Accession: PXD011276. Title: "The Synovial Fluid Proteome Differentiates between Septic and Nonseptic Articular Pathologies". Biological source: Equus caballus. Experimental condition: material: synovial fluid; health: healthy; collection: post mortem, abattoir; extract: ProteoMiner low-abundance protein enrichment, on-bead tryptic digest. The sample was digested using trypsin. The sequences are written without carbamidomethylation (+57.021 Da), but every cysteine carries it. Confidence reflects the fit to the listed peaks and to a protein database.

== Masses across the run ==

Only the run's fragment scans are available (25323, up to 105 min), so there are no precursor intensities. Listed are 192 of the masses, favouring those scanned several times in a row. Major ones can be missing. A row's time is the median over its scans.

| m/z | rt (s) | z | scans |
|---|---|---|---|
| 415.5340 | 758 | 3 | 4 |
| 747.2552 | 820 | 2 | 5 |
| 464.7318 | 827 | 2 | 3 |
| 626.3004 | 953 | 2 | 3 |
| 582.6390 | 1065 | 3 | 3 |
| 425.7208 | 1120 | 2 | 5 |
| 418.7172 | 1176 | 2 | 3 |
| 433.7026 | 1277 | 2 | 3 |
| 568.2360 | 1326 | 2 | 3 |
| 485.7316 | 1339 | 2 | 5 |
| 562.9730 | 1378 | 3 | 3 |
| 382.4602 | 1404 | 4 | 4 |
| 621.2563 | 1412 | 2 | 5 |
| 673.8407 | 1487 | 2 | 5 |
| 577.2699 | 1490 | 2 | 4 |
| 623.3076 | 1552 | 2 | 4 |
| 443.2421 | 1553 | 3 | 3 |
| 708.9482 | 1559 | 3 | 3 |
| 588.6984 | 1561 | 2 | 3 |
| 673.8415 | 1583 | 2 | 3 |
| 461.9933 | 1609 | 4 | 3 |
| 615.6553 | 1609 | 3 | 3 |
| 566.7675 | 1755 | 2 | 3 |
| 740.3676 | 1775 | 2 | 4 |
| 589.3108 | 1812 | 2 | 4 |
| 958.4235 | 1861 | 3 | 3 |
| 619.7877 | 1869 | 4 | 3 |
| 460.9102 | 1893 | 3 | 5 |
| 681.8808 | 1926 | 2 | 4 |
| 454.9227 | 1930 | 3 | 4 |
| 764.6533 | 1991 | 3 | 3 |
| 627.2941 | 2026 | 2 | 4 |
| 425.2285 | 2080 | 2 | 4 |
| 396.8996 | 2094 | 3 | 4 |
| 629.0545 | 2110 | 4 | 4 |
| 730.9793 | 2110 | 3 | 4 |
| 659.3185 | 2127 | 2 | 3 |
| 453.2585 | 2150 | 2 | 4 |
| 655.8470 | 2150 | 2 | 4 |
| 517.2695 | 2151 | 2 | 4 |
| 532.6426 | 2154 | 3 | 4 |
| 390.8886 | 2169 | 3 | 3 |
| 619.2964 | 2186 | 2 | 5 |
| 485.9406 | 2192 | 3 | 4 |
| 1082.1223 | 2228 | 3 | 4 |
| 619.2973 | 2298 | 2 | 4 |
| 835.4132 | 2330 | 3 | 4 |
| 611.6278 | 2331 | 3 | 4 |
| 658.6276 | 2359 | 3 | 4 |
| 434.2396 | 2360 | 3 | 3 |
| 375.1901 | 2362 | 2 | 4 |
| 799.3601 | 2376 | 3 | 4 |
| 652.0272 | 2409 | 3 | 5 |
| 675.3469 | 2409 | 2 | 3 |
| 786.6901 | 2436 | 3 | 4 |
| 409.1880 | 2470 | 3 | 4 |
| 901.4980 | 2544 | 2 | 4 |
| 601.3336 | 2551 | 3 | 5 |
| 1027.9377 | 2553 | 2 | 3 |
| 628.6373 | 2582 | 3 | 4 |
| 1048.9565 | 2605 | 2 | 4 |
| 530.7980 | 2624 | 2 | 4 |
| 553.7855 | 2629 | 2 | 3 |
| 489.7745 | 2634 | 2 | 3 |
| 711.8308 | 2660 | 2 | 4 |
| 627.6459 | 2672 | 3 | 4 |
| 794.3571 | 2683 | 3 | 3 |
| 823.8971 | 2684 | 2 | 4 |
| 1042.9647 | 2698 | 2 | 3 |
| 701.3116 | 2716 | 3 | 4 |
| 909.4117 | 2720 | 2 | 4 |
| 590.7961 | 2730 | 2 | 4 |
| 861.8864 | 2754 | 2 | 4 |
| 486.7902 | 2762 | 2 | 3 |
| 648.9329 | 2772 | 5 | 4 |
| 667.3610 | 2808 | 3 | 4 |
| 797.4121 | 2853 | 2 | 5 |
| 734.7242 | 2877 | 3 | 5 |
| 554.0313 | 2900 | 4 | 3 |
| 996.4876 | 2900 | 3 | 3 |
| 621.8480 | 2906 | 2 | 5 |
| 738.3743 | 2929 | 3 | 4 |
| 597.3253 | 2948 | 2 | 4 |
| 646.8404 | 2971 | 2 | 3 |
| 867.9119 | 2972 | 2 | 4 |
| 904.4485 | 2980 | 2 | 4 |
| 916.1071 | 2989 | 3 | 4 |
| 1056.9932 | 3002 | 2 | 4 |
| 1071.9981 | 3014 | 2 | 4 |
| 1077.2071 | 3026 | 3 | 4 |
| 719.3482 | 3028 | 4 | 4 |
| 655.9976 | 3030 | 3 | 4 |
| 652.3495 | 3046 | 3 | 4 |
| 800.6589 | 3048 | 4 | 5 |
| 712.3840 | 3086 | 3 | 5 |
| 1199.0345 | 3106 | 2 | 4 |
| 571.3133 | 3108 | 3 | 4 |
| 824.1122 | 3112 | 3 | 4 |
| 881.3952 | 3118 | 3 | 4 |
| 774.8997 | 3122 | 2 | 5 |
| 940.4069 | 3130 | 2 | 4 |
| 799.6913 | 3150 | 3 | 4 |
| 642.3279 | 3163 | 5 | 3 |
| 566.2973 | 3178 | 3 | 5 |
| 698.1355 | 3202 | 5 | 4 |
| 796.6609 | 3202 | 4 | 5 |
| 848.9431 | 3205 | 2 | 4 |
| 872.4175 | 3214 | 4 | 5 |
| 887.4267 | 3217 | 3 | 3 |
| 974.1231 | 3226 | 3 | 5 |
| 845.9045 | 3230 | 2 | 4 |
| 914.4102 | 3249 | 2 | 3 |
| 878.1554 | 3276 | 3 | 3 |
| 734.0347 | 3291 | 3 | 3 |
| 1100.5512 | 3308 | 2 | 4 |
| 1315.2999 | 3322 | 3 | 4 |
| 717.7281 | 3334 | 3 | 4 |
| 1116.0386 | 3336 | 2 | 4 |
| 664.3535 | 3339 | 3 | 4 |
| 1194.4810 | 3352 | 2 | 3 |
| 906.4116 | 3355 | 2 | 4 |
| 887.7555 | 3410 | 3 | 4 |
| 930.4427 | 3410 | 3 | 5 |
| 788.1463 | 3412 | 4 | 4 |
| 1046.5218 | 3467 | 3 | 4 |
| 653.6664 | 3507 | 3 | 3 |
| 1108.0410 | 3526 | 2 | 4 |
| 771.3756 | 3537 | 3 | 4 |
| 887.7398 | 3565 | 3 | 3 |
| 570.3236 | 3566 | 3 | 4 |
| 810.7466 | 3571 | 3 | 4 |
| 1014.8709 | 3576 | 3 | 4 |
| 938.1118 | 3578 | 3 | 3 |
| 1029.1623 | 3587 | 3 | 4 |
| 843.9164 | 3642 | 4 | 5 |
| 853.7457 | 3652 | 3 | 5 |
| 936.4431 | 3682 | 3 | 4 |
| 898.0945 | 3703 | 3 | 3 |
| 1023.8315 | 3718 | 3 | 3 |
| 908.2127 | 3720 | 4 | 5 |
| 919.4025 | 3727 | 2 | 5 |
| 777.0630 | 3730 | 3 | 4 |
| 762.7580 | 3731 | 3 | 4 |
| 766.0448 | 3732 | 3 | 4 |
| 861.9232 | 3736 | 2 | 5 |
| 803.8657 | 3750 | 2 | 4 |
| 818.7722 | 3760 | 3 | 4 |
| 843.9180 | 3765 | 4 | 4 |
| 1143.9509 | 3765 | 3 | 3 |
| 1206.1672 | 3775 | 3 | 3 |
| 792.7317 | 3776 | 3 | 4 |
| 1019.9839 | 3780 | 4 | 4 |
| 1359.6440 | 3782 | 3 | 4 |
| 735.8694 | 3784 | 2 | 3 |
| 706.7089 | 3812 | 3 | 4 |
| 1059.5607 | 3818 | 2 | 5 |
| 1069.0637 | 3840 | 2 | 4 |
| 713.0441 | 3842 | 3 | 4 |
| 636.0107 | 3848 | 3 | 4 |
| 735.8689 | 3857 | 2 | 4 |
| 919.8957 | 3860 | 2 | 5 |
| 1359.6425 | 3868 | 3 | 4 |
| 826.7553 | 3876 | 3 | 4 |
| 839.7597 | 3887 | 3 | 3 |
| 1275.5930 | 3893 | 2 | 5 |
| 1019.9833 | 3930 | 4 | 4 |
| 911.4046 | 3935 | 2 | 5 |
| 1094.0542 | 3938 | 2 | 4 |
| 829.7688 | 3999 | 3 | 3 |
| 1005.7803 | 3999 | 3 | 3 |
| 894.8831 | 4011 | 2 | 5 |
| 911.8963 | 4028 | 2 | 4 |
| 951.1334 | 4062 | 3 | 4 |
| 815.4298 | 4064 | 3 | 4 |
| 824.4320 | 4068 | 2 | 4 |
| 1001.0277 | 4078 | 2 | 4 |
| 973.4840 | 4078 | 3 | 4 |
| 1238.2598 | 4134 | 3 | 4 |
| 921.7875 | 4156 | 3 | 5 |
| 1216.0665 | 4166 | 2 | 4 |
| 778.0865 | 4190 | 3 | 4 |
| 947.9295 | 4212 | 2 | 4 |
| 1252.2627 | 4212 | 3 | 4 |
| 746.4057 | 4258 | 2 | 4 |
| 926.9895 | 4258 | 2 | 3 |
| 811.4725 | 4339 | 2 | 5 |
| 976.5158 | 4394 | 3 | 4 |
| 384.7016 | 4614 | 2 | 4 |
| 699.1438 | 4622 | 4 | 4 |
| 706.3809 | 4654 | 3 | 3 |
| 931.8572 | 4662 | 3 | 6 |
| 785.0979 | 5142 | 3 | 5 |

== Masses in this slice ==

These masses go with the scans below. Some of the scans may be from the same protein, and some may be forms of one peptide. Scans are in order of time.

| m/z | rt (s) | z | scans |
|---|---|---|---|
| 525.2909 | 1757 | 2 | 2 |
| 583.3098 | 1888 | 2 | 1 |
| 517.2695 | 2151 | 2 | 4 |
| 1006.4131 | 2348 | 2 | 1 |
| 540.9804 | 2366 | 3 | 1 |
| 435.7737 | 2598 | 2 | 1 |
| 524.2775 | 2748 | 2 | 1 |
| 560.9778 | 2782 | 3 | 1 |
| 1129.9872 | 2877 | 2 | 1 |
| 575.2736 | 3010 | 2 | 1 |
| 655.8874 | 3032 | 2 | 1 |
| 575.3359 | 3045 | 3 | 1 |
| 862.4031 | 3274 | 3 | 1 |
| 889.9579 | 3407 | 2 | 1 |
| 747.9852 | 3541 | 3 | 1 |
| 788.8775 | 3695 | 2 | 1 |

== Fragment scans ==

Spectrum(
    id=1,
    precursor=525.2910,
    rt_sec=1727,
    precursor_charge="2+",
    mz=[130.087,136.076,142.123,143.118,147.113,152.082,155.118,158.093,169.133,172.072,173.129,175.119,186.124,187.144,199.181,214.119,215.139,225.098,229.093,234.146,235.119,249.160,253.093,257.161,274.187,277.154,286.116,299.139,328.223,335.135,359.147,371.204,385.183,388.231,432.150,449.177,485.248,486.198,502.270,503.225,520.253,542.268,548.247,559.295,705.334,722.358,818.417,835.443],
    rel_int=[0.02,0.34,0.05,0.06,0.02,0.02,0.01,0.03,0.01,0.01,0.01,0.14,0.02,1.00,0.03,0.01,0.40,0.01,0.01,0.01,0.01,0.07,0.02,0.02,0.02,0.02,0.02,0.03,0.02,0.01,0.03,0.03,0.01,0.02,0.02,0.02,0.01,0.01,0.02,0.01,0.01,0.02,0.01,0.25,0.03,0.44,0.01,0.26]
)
Proposed peptide: TLIHDVN[-17.0265]VR
Estimated probability: 45%
Alternatives: none in contention
From: Immmunoglobulin lambda light chain variable region (IGL, A0A0A1E9D7), if the peptide is right
Fragment matches: 158.09 = y1-17, 175.12 = y1, 187.14 = a2, 215.14 = b2, 225.10 = internal-HD-28, 253.09 = internal-HD, 257.16 = y2-17, 274.19 = y2, 328.22 = b3, 371.20 = y3, 449.18 = internal-HDVN[-17.0265], 705.33 = y6-17, 722.36 = y6, 818.42 = y7-17, 835.44 = y7

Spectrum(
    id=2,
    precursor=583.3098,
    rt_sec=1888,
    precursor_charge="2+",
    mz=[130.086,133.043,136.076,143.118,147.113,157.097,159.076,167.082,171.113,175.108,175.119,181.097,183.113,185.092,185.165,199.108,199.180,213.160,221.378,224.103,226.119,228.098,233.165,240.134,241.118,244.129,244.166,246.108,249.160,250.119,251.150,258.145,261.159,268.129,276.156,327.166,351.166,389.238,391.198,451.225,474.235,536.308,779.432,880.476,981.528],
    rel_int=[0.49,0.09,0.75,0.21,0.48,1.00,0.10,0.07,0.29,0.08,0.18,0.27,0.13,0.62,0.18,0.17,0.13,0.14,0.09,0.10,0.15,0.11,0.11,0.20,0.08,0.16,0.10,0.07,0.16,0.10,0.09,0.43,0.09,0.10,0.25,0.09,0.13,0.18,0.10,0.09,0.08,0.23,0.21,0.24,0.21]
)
Proposed peptide: SPTTGSVFIEK
Estimated probability: 99%
Alternatives: none in contention
From: Caspase-1 (CASP1, Q9TV13)
Fragment matches: 130.09 = y1-17, 147.11 = y1, 157.10 = a2, 159.08 = internal-TG, 167.08 = b2-18, 171.11 = internal-PT-28, 181.10 = internal-PT-18, 185.09 = b2, 199.11 = internal-PT, 226.12 = internal-GSV-18, 228.10 = internal-TGS-18, 233.17 = internal-FI-28, 244.13 = internal-GSV, 246.11 = internal-TGS, 258.15 = a3, 261.16 = internal-FI, 268.13 = b3-18, 276.16 = y2, 389.24 = y3, 391.20 = internal-GSVF, 536.31 = y4, 779.43 = y7, 880.48 = y8, 981.53 = y9

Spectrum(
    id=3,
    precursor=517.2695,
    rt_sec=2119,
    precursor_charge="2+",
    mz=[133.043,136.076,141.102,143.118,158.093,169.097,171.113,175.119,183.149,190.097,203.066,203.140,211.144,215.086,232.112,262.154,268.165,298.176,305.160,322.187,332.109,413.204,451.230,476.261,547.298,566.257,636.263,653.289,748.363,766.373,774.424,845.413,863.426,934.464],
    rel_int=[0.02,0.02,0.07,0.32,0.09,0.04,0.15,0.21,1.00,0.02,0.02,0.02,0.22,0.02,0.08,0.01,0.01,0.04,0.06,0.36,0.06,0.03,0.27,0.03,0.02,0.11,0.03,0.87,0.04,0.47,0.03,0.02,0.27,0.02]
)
Proposed peptide: VAPLSDEFR
Estimated probability: 99%
Alternatives: none in contention
From: Apolipoprotein A-I (APOA1, A0A3Q2KK07)
Fragment matches: 141.10 = internal-AP-28, 143.12 = a2, 158.09 = y1-17, 169.10 = internal-AP, 171.11 = b2, 175.12 = y1, 183.15 = internal-PL-28, 203.07 = internal-SD, 211.14 = internal-PL, 268.17 = b3, 298.18 = internal-PLS, 305.16 = y2-17, 322.19 = y2, 332.11 = internal-SDE, 413.20 = internal-PLSD, 451.23 = y3, 566.26 = y4, 636.26 = y5-17, 653.29 = y5, 748.36 = y6-18, 766.37 = y6, 845.41 = y7-18, 863.43 = y7, 934.46 = y8

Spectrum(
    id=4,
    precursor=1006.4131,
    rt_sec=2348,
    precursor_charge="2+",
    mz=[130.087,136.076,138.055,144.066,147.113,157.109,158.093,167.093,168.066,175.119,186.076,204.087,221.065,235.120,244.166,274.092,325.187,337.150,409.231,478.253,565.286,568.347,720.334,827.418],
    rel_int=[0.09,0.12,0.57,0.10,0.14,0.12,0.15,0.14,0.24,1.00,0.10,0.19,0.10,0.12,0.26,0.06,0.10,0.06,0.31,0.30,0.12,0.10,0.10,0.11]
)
Proposed peptide: unknown

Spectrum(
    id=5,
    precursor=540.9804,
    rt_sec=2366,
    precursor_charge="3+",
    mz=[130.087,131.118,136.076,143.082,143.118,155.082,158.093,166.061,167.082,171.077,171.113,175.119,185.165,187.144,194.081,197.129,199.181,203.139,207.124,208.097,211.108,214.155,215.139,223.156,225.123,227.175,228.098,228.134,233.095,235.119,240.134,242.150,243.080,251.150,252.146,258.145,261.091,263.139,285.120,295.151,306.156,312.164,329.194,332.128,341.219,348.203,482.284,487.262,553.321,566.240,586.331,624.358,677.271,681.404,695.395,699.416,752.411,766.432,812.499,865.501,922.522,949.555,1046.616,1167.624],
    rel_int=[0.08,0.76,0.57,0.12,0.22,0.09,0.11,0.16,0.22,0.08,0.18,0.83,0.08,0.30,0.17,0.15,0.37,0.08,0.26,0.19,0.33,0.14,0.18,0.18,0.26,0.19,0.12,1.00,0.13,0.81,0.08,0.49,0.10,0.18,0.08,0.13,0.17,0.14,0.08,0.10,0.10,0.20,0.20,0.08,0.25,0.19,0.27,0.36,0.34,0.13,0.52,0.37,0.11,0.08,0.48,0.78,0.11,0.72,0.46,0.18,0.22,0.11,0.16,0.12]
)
Proposed peptide: VQLLGSTGVAAAAGLHR
Estimated probability: 99%
Alternatives: none in contention
From: Alpha-N-acetylglucosaminidase (NAGLU, F6V812)
Fragment matches: 158.09 = y1-17, 175.12 = y1, 211.11 = b2-17, 228.13 = b2, 240.13 = internal-LGS-18, 258.15 = internal-LGS, 295.15 = y2-17, 341.22 = b3, 348.20 = y7^2+, 482.28 = y4, 553.32 = y5, 624.36 = y6, 695.40 = y7, 766.43 = y8, 865.50 = y9, 922.52 = y10, 1167.62 = y13
Likely also present: LQMEAPHIIVGTPGR/3 at m/z 540.30, with 242.15 = b2, 329.19 = y3, 487.26 = y5, 586.33 = y6, 699.42 = y7, 812.50 = y8, 949.56 = y9, 1046.62 = y10

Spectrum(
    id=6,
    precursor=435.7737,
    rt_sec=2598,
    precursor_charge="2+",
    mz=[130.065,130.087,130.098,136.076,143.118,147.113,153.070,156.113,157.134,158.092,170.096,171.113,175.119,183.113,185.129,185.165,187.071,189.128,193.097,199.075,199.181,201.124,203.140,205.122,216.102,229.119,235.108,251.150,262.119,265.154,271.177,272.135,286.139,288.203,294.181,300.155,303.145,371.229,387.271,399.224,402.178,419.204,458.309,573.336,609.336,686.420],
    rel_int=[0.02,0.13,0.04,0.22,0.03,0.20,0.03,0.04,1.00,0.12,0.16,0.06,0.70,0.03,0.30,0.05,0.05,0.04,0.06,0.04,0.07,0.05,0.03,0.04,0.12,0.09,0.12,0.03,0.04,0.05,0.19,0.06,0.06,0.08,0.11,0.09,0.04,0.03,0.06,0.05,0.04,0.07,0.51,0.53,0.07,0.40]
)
Proposed peptide: ALIDAVIR
Estimated probability: 99%
Alternatives: none in contention
From: Caspase-1 (CASP1, Q9TV13)
Fragment matches: 143.12 = internal-AV-28, 157.13 = a2, 158.09 = y1-17, 171.11 = internal-AV, 175.12 = y1, 185.13 = b2, 187.07 = internal-DA, 201.12 = internal-ID-28, 229.12 = internal-ID, 271.18 = y2-17, 286.14 = internal-DAV, 288.20 = y2, 300.16 = internal-IDA, 387.27 = y3, 399.22 = internal-IDAV, 458.31 = y4, 573.34 = y5, 686.42 = y6

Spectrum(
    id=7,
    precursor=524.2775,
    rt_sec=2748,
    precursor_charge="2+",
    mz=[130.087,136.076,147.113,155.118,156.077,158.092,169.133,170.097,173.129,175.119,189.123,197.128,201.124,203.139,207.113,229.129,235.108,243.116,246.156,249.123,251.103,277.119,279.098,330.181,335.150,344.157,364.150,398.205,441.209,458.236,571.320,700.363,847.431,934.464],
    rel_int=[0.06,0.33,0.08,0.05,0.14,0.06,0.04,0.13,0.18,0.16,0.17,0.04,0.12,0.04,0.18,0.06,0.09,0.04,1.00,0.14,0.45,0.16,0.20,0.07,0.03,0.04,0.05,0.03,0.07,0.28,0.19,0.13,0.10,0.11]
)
Proposed peptide: LSFELPDAR
Estimated probability: 99%
Alternatives: none in contention
From: Caspase-1 (CASP1, Q9TV13)
Fragment matches: 158.09 = y1-17, 173.13 = a2, 175.12 = y1, 201.12 = b2, 207.11 = internal-SF-28, 229.13 = y2-17, 235.11 = internal-SF, 246.16 = y2, 249.12 = internal-FE-28, 277.12 = internal-FE, 330.18 = b3-18, 344.16 = y3-17, 364.15 = internal-SFE, 441.21 = y4-17, 458.24 = y4, 571.32 = y5, 700.36 = y6, 847.43 = y7, 934.46 = y8

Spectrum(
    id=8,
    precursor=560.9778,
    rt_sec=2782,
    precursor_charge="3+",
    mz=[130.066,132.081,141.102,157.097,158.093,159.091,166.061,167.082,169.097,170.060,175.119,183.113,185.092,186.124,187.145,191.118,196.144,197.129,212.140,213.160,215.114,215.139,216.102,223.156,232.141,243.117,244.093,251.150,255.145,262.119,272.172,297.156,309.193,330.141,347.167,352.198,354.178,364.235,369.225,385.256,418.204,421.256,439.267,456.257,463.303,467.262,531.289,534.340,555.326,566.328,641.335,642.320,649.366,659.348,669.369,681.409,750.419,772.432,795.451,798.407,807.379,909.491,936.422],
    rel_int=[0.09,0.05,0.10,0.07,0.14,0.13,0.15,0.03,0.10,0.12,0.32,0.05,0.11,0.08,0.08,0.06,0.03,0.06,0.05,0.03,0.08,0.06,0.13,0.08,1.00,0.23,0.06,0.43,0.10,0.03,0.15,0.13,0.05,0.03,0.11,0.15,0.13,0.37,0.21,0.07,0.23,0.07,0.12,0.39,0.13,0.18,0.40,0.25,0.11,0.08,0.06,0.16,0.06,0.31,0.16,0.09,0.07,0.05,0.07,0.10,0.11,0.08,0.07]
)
Proposed peptide: IHLVAFNNLQLADGR
Estimated probability: 99%
Alternatives: none in contention
From: Thrombospondin-4 (THBS4, F7E0P3)
Fragment matches: 158.09 = y1-17, 175.12 = y1, 213.16 = internal-LV, 215.11 = y2-17, 223.16 = a2, 232.14 = y2, 244.09 = internal-ADG, 251.15 = b2, 262.12 = internal-FN, 330.14 = y3-17, 347.17 = y3, 364.24 = b3, 418.20 = y4, 421.26 = internal-HLVA, 463.30 = b4, 531.29 = y5, 534.34 = b5, 641.34 = y6-18, 642.32 = y6-17, 659.35 = y6, 681.41 = b6, 772.43 = y7, 795.45 = b7, 909.49 = b8

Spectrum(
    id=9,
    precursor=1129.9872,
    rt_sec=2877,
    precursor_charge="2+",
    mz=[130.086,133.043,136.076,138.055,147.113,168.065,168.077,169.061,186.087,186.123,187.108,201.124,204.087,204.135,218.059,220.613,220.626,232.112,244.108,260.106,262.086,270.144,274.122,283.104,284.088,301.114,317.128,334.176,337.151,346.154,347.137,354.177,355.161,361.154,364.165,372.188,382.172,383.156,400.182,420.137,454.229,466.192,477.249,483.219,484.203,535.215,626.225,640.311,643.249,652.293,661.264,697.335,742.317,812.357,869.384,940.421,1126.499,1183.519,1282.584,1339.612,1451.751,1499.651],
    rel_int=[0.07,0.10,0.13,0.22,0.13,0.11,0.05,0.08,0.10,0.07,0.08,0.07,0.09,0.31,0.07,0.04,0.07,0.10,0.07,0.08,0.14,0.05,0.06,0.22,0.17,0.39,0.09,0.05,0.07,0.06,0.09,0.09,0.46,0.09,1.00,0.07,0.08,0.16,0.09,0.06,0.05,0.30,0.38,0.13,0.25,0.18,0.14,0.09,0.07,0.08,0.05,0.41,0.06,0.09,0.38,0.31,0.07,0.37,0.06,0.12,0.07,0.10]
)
Proposed peptide: QGDVTCVCGVGWAGDGYICGK
Estimated probability: 99%
Alternatives: none in contention
From: Thrombospondin-4 (THBS4, F7E0P3)
Fragment matches: 130.09 = y1-17, 133.04 = immonium C(cam), 136.08 = immonium Y, 147.11 = y1, 168.08 = b2-18, 169.06 = b2-17, 186.09 = b2, 186.12 = y2-18, 187.11 = y2-17, 201.12 = internal-VT, 204.14 = y2, 218.06 = internal-CG, 232.11 = internal-CV-28, 244.11 = internal-GW, 260.11 = internal-CV, 262.09 = internal-TC, 274.12 = internal-IC, 283.10 = b3-18, 284.09 = b3-17, 301.11 = b3, 317.13 = internal-VCG, 334.18 = internal-GYI, 346.15 = y3-18, 347.14 = y3-17, 361.15 = internal-VTC, 364.17 = y3, 372.19 = a4, 382.17 = b4-18, 383.16 = b4-17, 400.18 = b4, 420.14 = internal-CVC, 477.25 = y4, 483.22 = b5-18, 484.20 = b5-17, 640.31 = y5, 643.25 = b6-18, 661.26 = b6, 697.34 = y6, 742.32 = b7-18, 812.36 = y7, 869.38 = y8, 940.42 = y9, 1126.50 = y10, 1183.52 = y11, 1282.58 = y12, 1339.61 = y13, 1499.65 = y14

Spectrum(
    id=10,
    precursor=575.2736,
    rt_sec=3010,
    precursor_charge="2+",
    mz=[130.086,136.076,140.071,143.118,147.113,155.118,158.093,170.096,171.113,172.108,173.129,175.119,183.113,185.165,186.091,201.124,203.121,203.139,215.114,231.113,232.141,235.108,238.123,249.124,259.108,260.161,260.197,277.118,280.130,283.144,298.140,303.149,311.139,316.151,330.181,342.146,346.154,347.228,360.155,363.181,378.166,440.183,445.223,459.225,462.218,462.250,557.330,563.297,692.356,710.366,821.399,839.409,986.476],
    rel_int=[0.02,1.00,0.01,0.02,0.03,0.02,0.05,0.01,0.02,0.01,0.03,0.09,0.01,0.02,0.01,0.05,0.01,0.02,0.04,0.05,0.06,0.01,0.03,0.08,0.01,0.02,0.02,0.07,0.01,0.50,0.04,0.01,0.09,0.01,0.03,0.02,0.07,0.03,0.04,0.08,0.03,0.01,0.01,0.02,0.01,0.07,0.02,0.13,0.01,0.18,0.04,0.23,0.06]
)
Proposed peptide: YFEFTVMGR
Estimated probability: 99%
Alternatives: none in contention
From: Thrombospondin-4 (THBS4, F7E0P3)
Fragment matches: 136.08 = immonium Y, 158.09 = y1-17, 173.13 = internal-TV-28, 175.12 = y1, 183.11 = internal-TV-18, 201.12 = internal-TV, 215.11 = y2-17, 231.11 = internal-FT-18, 232.14 = y2, 249.12 = internal-FT, 259.11 = internal-FE-18, 277.12 = internal-FE, 283.14 = a2, 311.14 = b2, 346.15 = y3-17, 360.16 = internal-EFT-18, 363.18 = y3, 378.17 = internal-EFT, 440.18 = b3, 445.22 = y4-17, 462.25 = y4, 563.30 = y5, 692.36 = y6-18, 710.37 = y6, 821.40 = y7-18, 839.41 = y7, 986.48 = y8

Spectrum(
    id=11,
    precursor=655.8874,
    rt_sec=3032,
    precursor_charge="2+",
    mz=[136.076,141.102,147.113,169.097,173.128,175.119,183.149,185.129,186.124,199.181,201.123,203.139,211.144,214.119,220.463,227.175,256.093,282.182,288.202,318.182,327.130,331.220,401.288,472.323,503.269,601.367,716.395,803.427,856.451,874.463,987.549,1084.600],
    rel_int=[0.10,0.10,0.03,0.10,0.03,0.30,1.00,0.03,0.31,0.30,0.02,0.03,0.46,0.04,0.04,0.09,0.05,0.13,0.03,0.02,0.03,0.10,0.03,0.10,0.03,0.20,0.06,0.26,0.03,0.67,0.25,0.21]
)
Proposed peptide: LLPLASDEALIR
Estimated probability: 99%
Alternatives: none in contention
From: Alpha-1,4 glucan phosphorylase (PYGB, F6ZD04)
Fragment matches: 175.12 = y1, 183.15 = internal-LP-28, 185.13 = internal-LA, 199.18 = a2, 211.14 = internal-LP, 227.18 = b2, 282.18 = internal-PLA, 288.20 = y2, 401.29 = y3, 472.32 = y4, 601.37 = y5, 716.40 = y6, 803.43 = y7, 856.45 = y8-18, 874.46 = y8, 987.55 = y9, 1084.60 = y10

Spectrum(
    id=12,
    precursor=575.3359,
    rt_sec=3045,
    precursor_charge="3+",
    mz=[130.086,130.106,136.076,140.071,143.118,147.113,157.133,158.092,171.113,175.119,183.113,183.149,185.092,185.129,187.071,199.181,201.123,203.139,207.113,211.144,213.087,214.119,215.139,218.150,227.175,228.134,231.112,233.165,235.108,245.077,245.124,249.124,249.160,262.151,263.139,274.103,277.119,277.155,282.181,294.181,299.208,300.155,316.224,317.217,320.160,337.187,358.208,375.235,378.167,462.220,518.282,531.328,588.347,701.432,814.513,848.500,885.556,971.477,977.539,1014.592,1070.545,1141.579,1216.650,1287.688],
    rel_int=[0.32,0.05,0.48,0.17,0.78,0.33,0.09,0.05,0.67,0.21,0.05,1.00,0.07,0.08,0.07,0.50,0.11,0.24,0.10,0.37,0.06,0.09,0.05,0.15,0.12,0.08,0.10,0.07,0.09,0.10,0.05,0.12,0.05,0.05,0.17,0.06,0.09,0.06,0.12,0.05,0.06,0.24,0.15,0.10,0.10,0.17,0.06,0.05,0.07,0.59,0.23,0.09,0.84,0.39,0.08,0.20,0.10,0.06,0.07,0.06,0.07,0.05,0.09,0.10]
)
Relative to scan 11, this peptide measures about 413.23 Da heavier. Shared peaks include that scan's b2. Shifted by that mass: scan 11's y1 to 588.35 (y5 here), y2 to 701.43 (y6 here), y3 to 814.51 (y7 here), y4 to 885.56 (y8 here), y5 to 1014.59 (y9 here).
Proposed peptide: LLPLASDEALIRDVAK
Estimated probability: 99%
Alternatives: none in contention
From: Alpha-1,4 glucan phosphorylase (PYGB, F6ZD04)
Fragment matches: 130.09 = y1-17, 147.11 = y1, 199.18 = a2, 201.12 = y2-17, 218.15 = y2, 227.18 = b2, 274.10 = internal-ASD, 282.18 = internal-PLA, 299.21 = y3-18, 317.22 = y3, 588.35 = y5, 701.43 = y6, 814.51 = y7, 885.56 = y8, 1014.59 = y9, 1216.65 = y11, 1287.69 = y12

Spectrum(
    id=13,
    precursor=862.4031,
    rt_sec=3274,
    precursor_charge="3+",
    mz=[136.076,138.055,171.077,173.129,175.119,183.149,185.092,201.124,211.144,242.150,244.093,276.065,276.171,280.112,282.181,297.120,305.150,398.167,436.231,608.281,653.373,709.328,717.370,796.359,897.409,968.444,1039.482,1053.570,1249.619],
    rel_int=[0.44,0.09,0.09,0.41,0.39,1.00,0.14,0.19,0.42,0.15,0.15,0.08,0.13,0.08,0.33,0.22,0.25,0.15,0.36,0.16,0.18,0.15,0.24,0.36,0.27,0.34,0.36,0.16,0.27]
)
Proposed peptide: SLQDCFLQQSEPLAATSTGDFNR
Estimated probability: 90%
Alternatives: none in contention
From: Thrombospondin-4 (THBS4, F7E0P3)
Fragment matches: 173.13 = a2, 175.12 = y1, 183.15 = internal-PL-28, 201.12 = b2, 211.14 = internal-PL, 242.15 = internal-LQ, 244.09 = internal-QD, 276.07 = internal-DC, 282.18 = internal-PLA, 436.23 = y3, 608.28 = y5, 709.33 = y6, 796.36 = y7, 897.41 = y8, 968.44 = y9, 1039.48 = y10, 1249.62 = y12

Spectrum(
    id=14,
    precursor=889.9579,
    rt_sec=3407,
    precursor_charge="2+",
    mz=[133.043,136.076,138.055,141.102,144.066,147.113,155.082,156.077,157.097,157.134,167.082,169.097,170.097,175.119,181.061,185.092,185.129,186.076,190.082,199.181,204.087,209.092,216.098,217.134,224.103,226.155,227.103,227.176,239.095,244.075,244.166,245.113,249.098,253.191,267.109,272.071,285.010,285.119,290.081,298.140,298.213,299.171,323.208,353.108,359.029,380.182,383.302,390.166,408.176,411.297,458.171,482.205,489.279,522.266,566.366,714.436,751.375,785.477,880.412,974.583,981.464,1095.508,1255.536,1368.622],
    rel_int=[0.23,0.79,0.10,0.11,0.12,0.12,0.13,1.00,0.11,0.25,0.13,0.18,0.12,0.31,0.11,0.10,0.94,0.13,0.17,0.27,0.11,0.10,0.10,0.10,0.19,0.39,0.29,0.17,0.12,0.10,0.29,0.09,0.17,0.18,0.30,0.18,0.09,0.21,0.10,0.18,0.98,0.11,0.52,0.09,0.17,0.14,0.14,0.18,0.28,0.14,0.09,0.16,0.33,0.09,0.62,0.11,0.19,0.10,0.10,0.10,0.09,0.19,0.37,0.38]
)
Proposed peptide: LALIICNTEFDNLSR
Estimated probability: 99%
Alternatives: none in contention
From: Caspase-1 (CASP1, Q9TV13)
Fragment matches: 133.04 = immonium C(cam), 157.13 = a2, 175.12 = y1, 185.13 = b2, 298.21 = b3, 383.30 = a4, 411.30 = b4, 489.28 = y4, 751.38 = y6, 880.41 = y7, 981.46 = y8, 1095.51 = y9, 1255.54 = y10, 1368.62 = y11

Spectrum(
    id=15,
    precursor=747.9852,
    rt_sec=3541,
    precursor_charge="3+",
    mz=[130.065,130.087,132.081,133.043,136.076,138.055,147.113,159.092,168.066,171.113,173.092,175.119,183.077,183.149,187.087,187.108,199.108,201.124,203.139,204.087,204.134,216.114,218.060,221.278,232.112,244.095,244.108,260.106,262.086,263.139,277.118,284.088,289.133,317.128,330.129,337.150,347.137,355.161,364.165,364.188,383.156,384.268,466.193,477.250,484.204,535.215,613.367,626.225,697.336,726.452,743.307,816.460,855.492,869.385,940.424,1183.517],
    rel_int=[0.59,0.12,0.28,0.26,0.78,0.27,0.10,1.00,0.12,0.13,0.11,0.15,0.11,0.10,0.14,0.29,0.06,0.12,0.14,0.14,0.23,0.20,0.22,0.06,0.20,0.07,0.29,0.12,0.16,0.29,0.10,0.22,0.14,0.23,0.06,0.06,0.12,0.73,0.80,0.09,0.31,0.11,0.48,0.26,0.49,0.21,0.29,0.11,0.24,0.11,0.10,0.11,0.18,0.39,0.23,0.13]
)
Against scan 9, the neutral mass is about 17.03 Da lighter. Shared peaks include that scan's y1, y2, y3, y4, y6, y8, y9 and y11. Moved by the same mass: scan 9's b3 to 284.09, b4 to 383.16.
Proposed peptide: [-17.0265]-QGDVTCVCGVGWAGDGYICGK
Estimated probability: 99%
Alternatives: none in contention
From: Thrombospondin-4 (THBS4, F7E0P3)
Fragment matches: 130.09 = y1-17, 133.04 = immonium C(cam), 136.08 = immonium Y, 147.11 = y1, 159.09 = immonium W, 187.11 = y2-17, 201.12 = internal-VT, 204.13 = y2, 216.11 = internal-GW-28, 218.06 = internal-CG, 232.11 = internal-CV-28, 244.10 = internal-AGD, 244.11 = internal-GW, 260.11 = internal-CV, 262.09 = internal-TC, 284.09 = b3, 317.13 = internal-VCG, 347.14 = y3-17, 355.16 = a4, 364.17 = y3, 383.16 = b4, 466.19 = b5-18, 477.25 = y4, 484.20 = b5, 626.23 = b6-18, 697.34 = y6, 743.31 = b7, 869.39 = y8, 940.42 = y9, 1183.52 = y11
Likely also present: EAEYFELPELVR/2 at m/z 747.88, with 175.12 = y1, 330.13 = b3, 613.37 = y5, 726.45 = y6, 855.49 = y7

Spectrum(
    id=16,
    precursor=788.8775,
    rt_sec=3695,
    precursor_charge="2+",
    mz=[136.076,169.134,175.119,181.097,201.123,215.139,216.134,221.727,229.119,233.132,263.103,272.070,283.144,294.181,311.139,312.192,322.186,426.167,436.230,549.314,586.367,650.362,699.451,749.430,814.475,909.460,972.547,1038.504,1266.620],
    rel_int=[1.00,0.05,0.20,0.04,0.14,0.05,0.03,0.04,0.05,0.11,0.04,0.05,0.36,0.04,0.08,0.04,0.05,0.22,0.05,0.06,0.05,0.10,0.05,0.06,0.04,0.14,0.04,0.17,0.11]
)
Proposed peptide: YFDIECVTLNFR
Estimated probability: 99%
Alternatives: none in contention
From: Serpin family A member 10 (SERPINA10, A0A5F5Q4D2)
Fragment matches: 136.08 = immonium Y, 175.12 = y1, 201.12 = internal-VT, 215.14 = internal-TL, 229.12 = internal-DI, 263.10 = internal-FD, 283.14 = a2, 311.14 = b2, 322.19 = y2, 426.17 = b3, 436.23 = y3, 549.31 = y4, 650.36 = y5, 749.43 = y6, 909.46 = y7, 1038.50 = y8, 1266.62 = y10

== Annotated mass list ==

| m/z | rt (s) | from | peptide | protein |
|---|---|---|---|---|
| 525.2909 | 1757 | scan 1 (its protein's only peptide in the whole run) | TLIHDVN[-17.0265]VR (only a guess) | IGL, if the peptide is right (rests on one peptide) |
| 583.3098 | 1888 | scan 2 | SPTTGSVFIEK | CASP1 |
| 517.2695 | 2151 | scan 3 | VAPLSDEFR | APOA1 |
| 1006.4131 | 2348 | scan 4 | not assigned | - |
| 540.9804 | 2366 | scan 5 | VQLLGSTGVAAAAGLHR | NAGLU |
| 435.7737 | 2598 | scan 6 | ALIDAVIR | CASP1 |
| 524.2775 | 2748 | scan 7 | LSFELPDAR | CASP1 |
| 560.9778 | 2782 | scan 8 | IHLVAFNNLQLADGR | THBS4 |
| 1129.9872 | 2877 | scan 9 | QGDVTCVCGVGWAGDGYICGK | THBS4 |
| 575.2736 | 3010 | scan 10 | YFEFTVMGR | THBS4 |
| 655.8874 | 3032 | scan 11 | LLPLASDEALIR | PYGB |
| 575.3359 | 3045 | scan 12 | LLPLASDEALIRDVAK | PYGB |
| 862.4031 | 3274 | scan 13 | SLQDCFLQQSEPLAATSTGDFNR | THBS4 |
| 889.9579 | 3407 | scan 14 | LALIICNTEFDNLSR | CASP1 |
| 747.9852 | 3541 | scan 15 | [-17.0265]-QGDVTCVCGVGWAGDGYICGK | THBS4 |
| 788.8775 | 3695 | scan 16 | YFDIECVTLNFR | SERPINA10 |

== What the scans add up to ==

- Scans 2, 6, 7 and 14: 4 peptides of Caspase-1 (CASP1, Q9TV13). These scans cover residues 56-63, 165-179, 343-353 and 376-384 of its 405 residues.
- Scans 8, 9, 10, 13 and 15: 4 peptides of Thrombospondin-4 (THBS4, F7E0P3). These scans cover residues 86-94, 109-123, 199-221 and 443-463 of its 961 residues.
- Scans 11 and 12: 2 peptides of Alpha-1,4 glucan phosphorylase (PYGB, F6ZD04). These scans cover residues 522-537 of its 843 residues.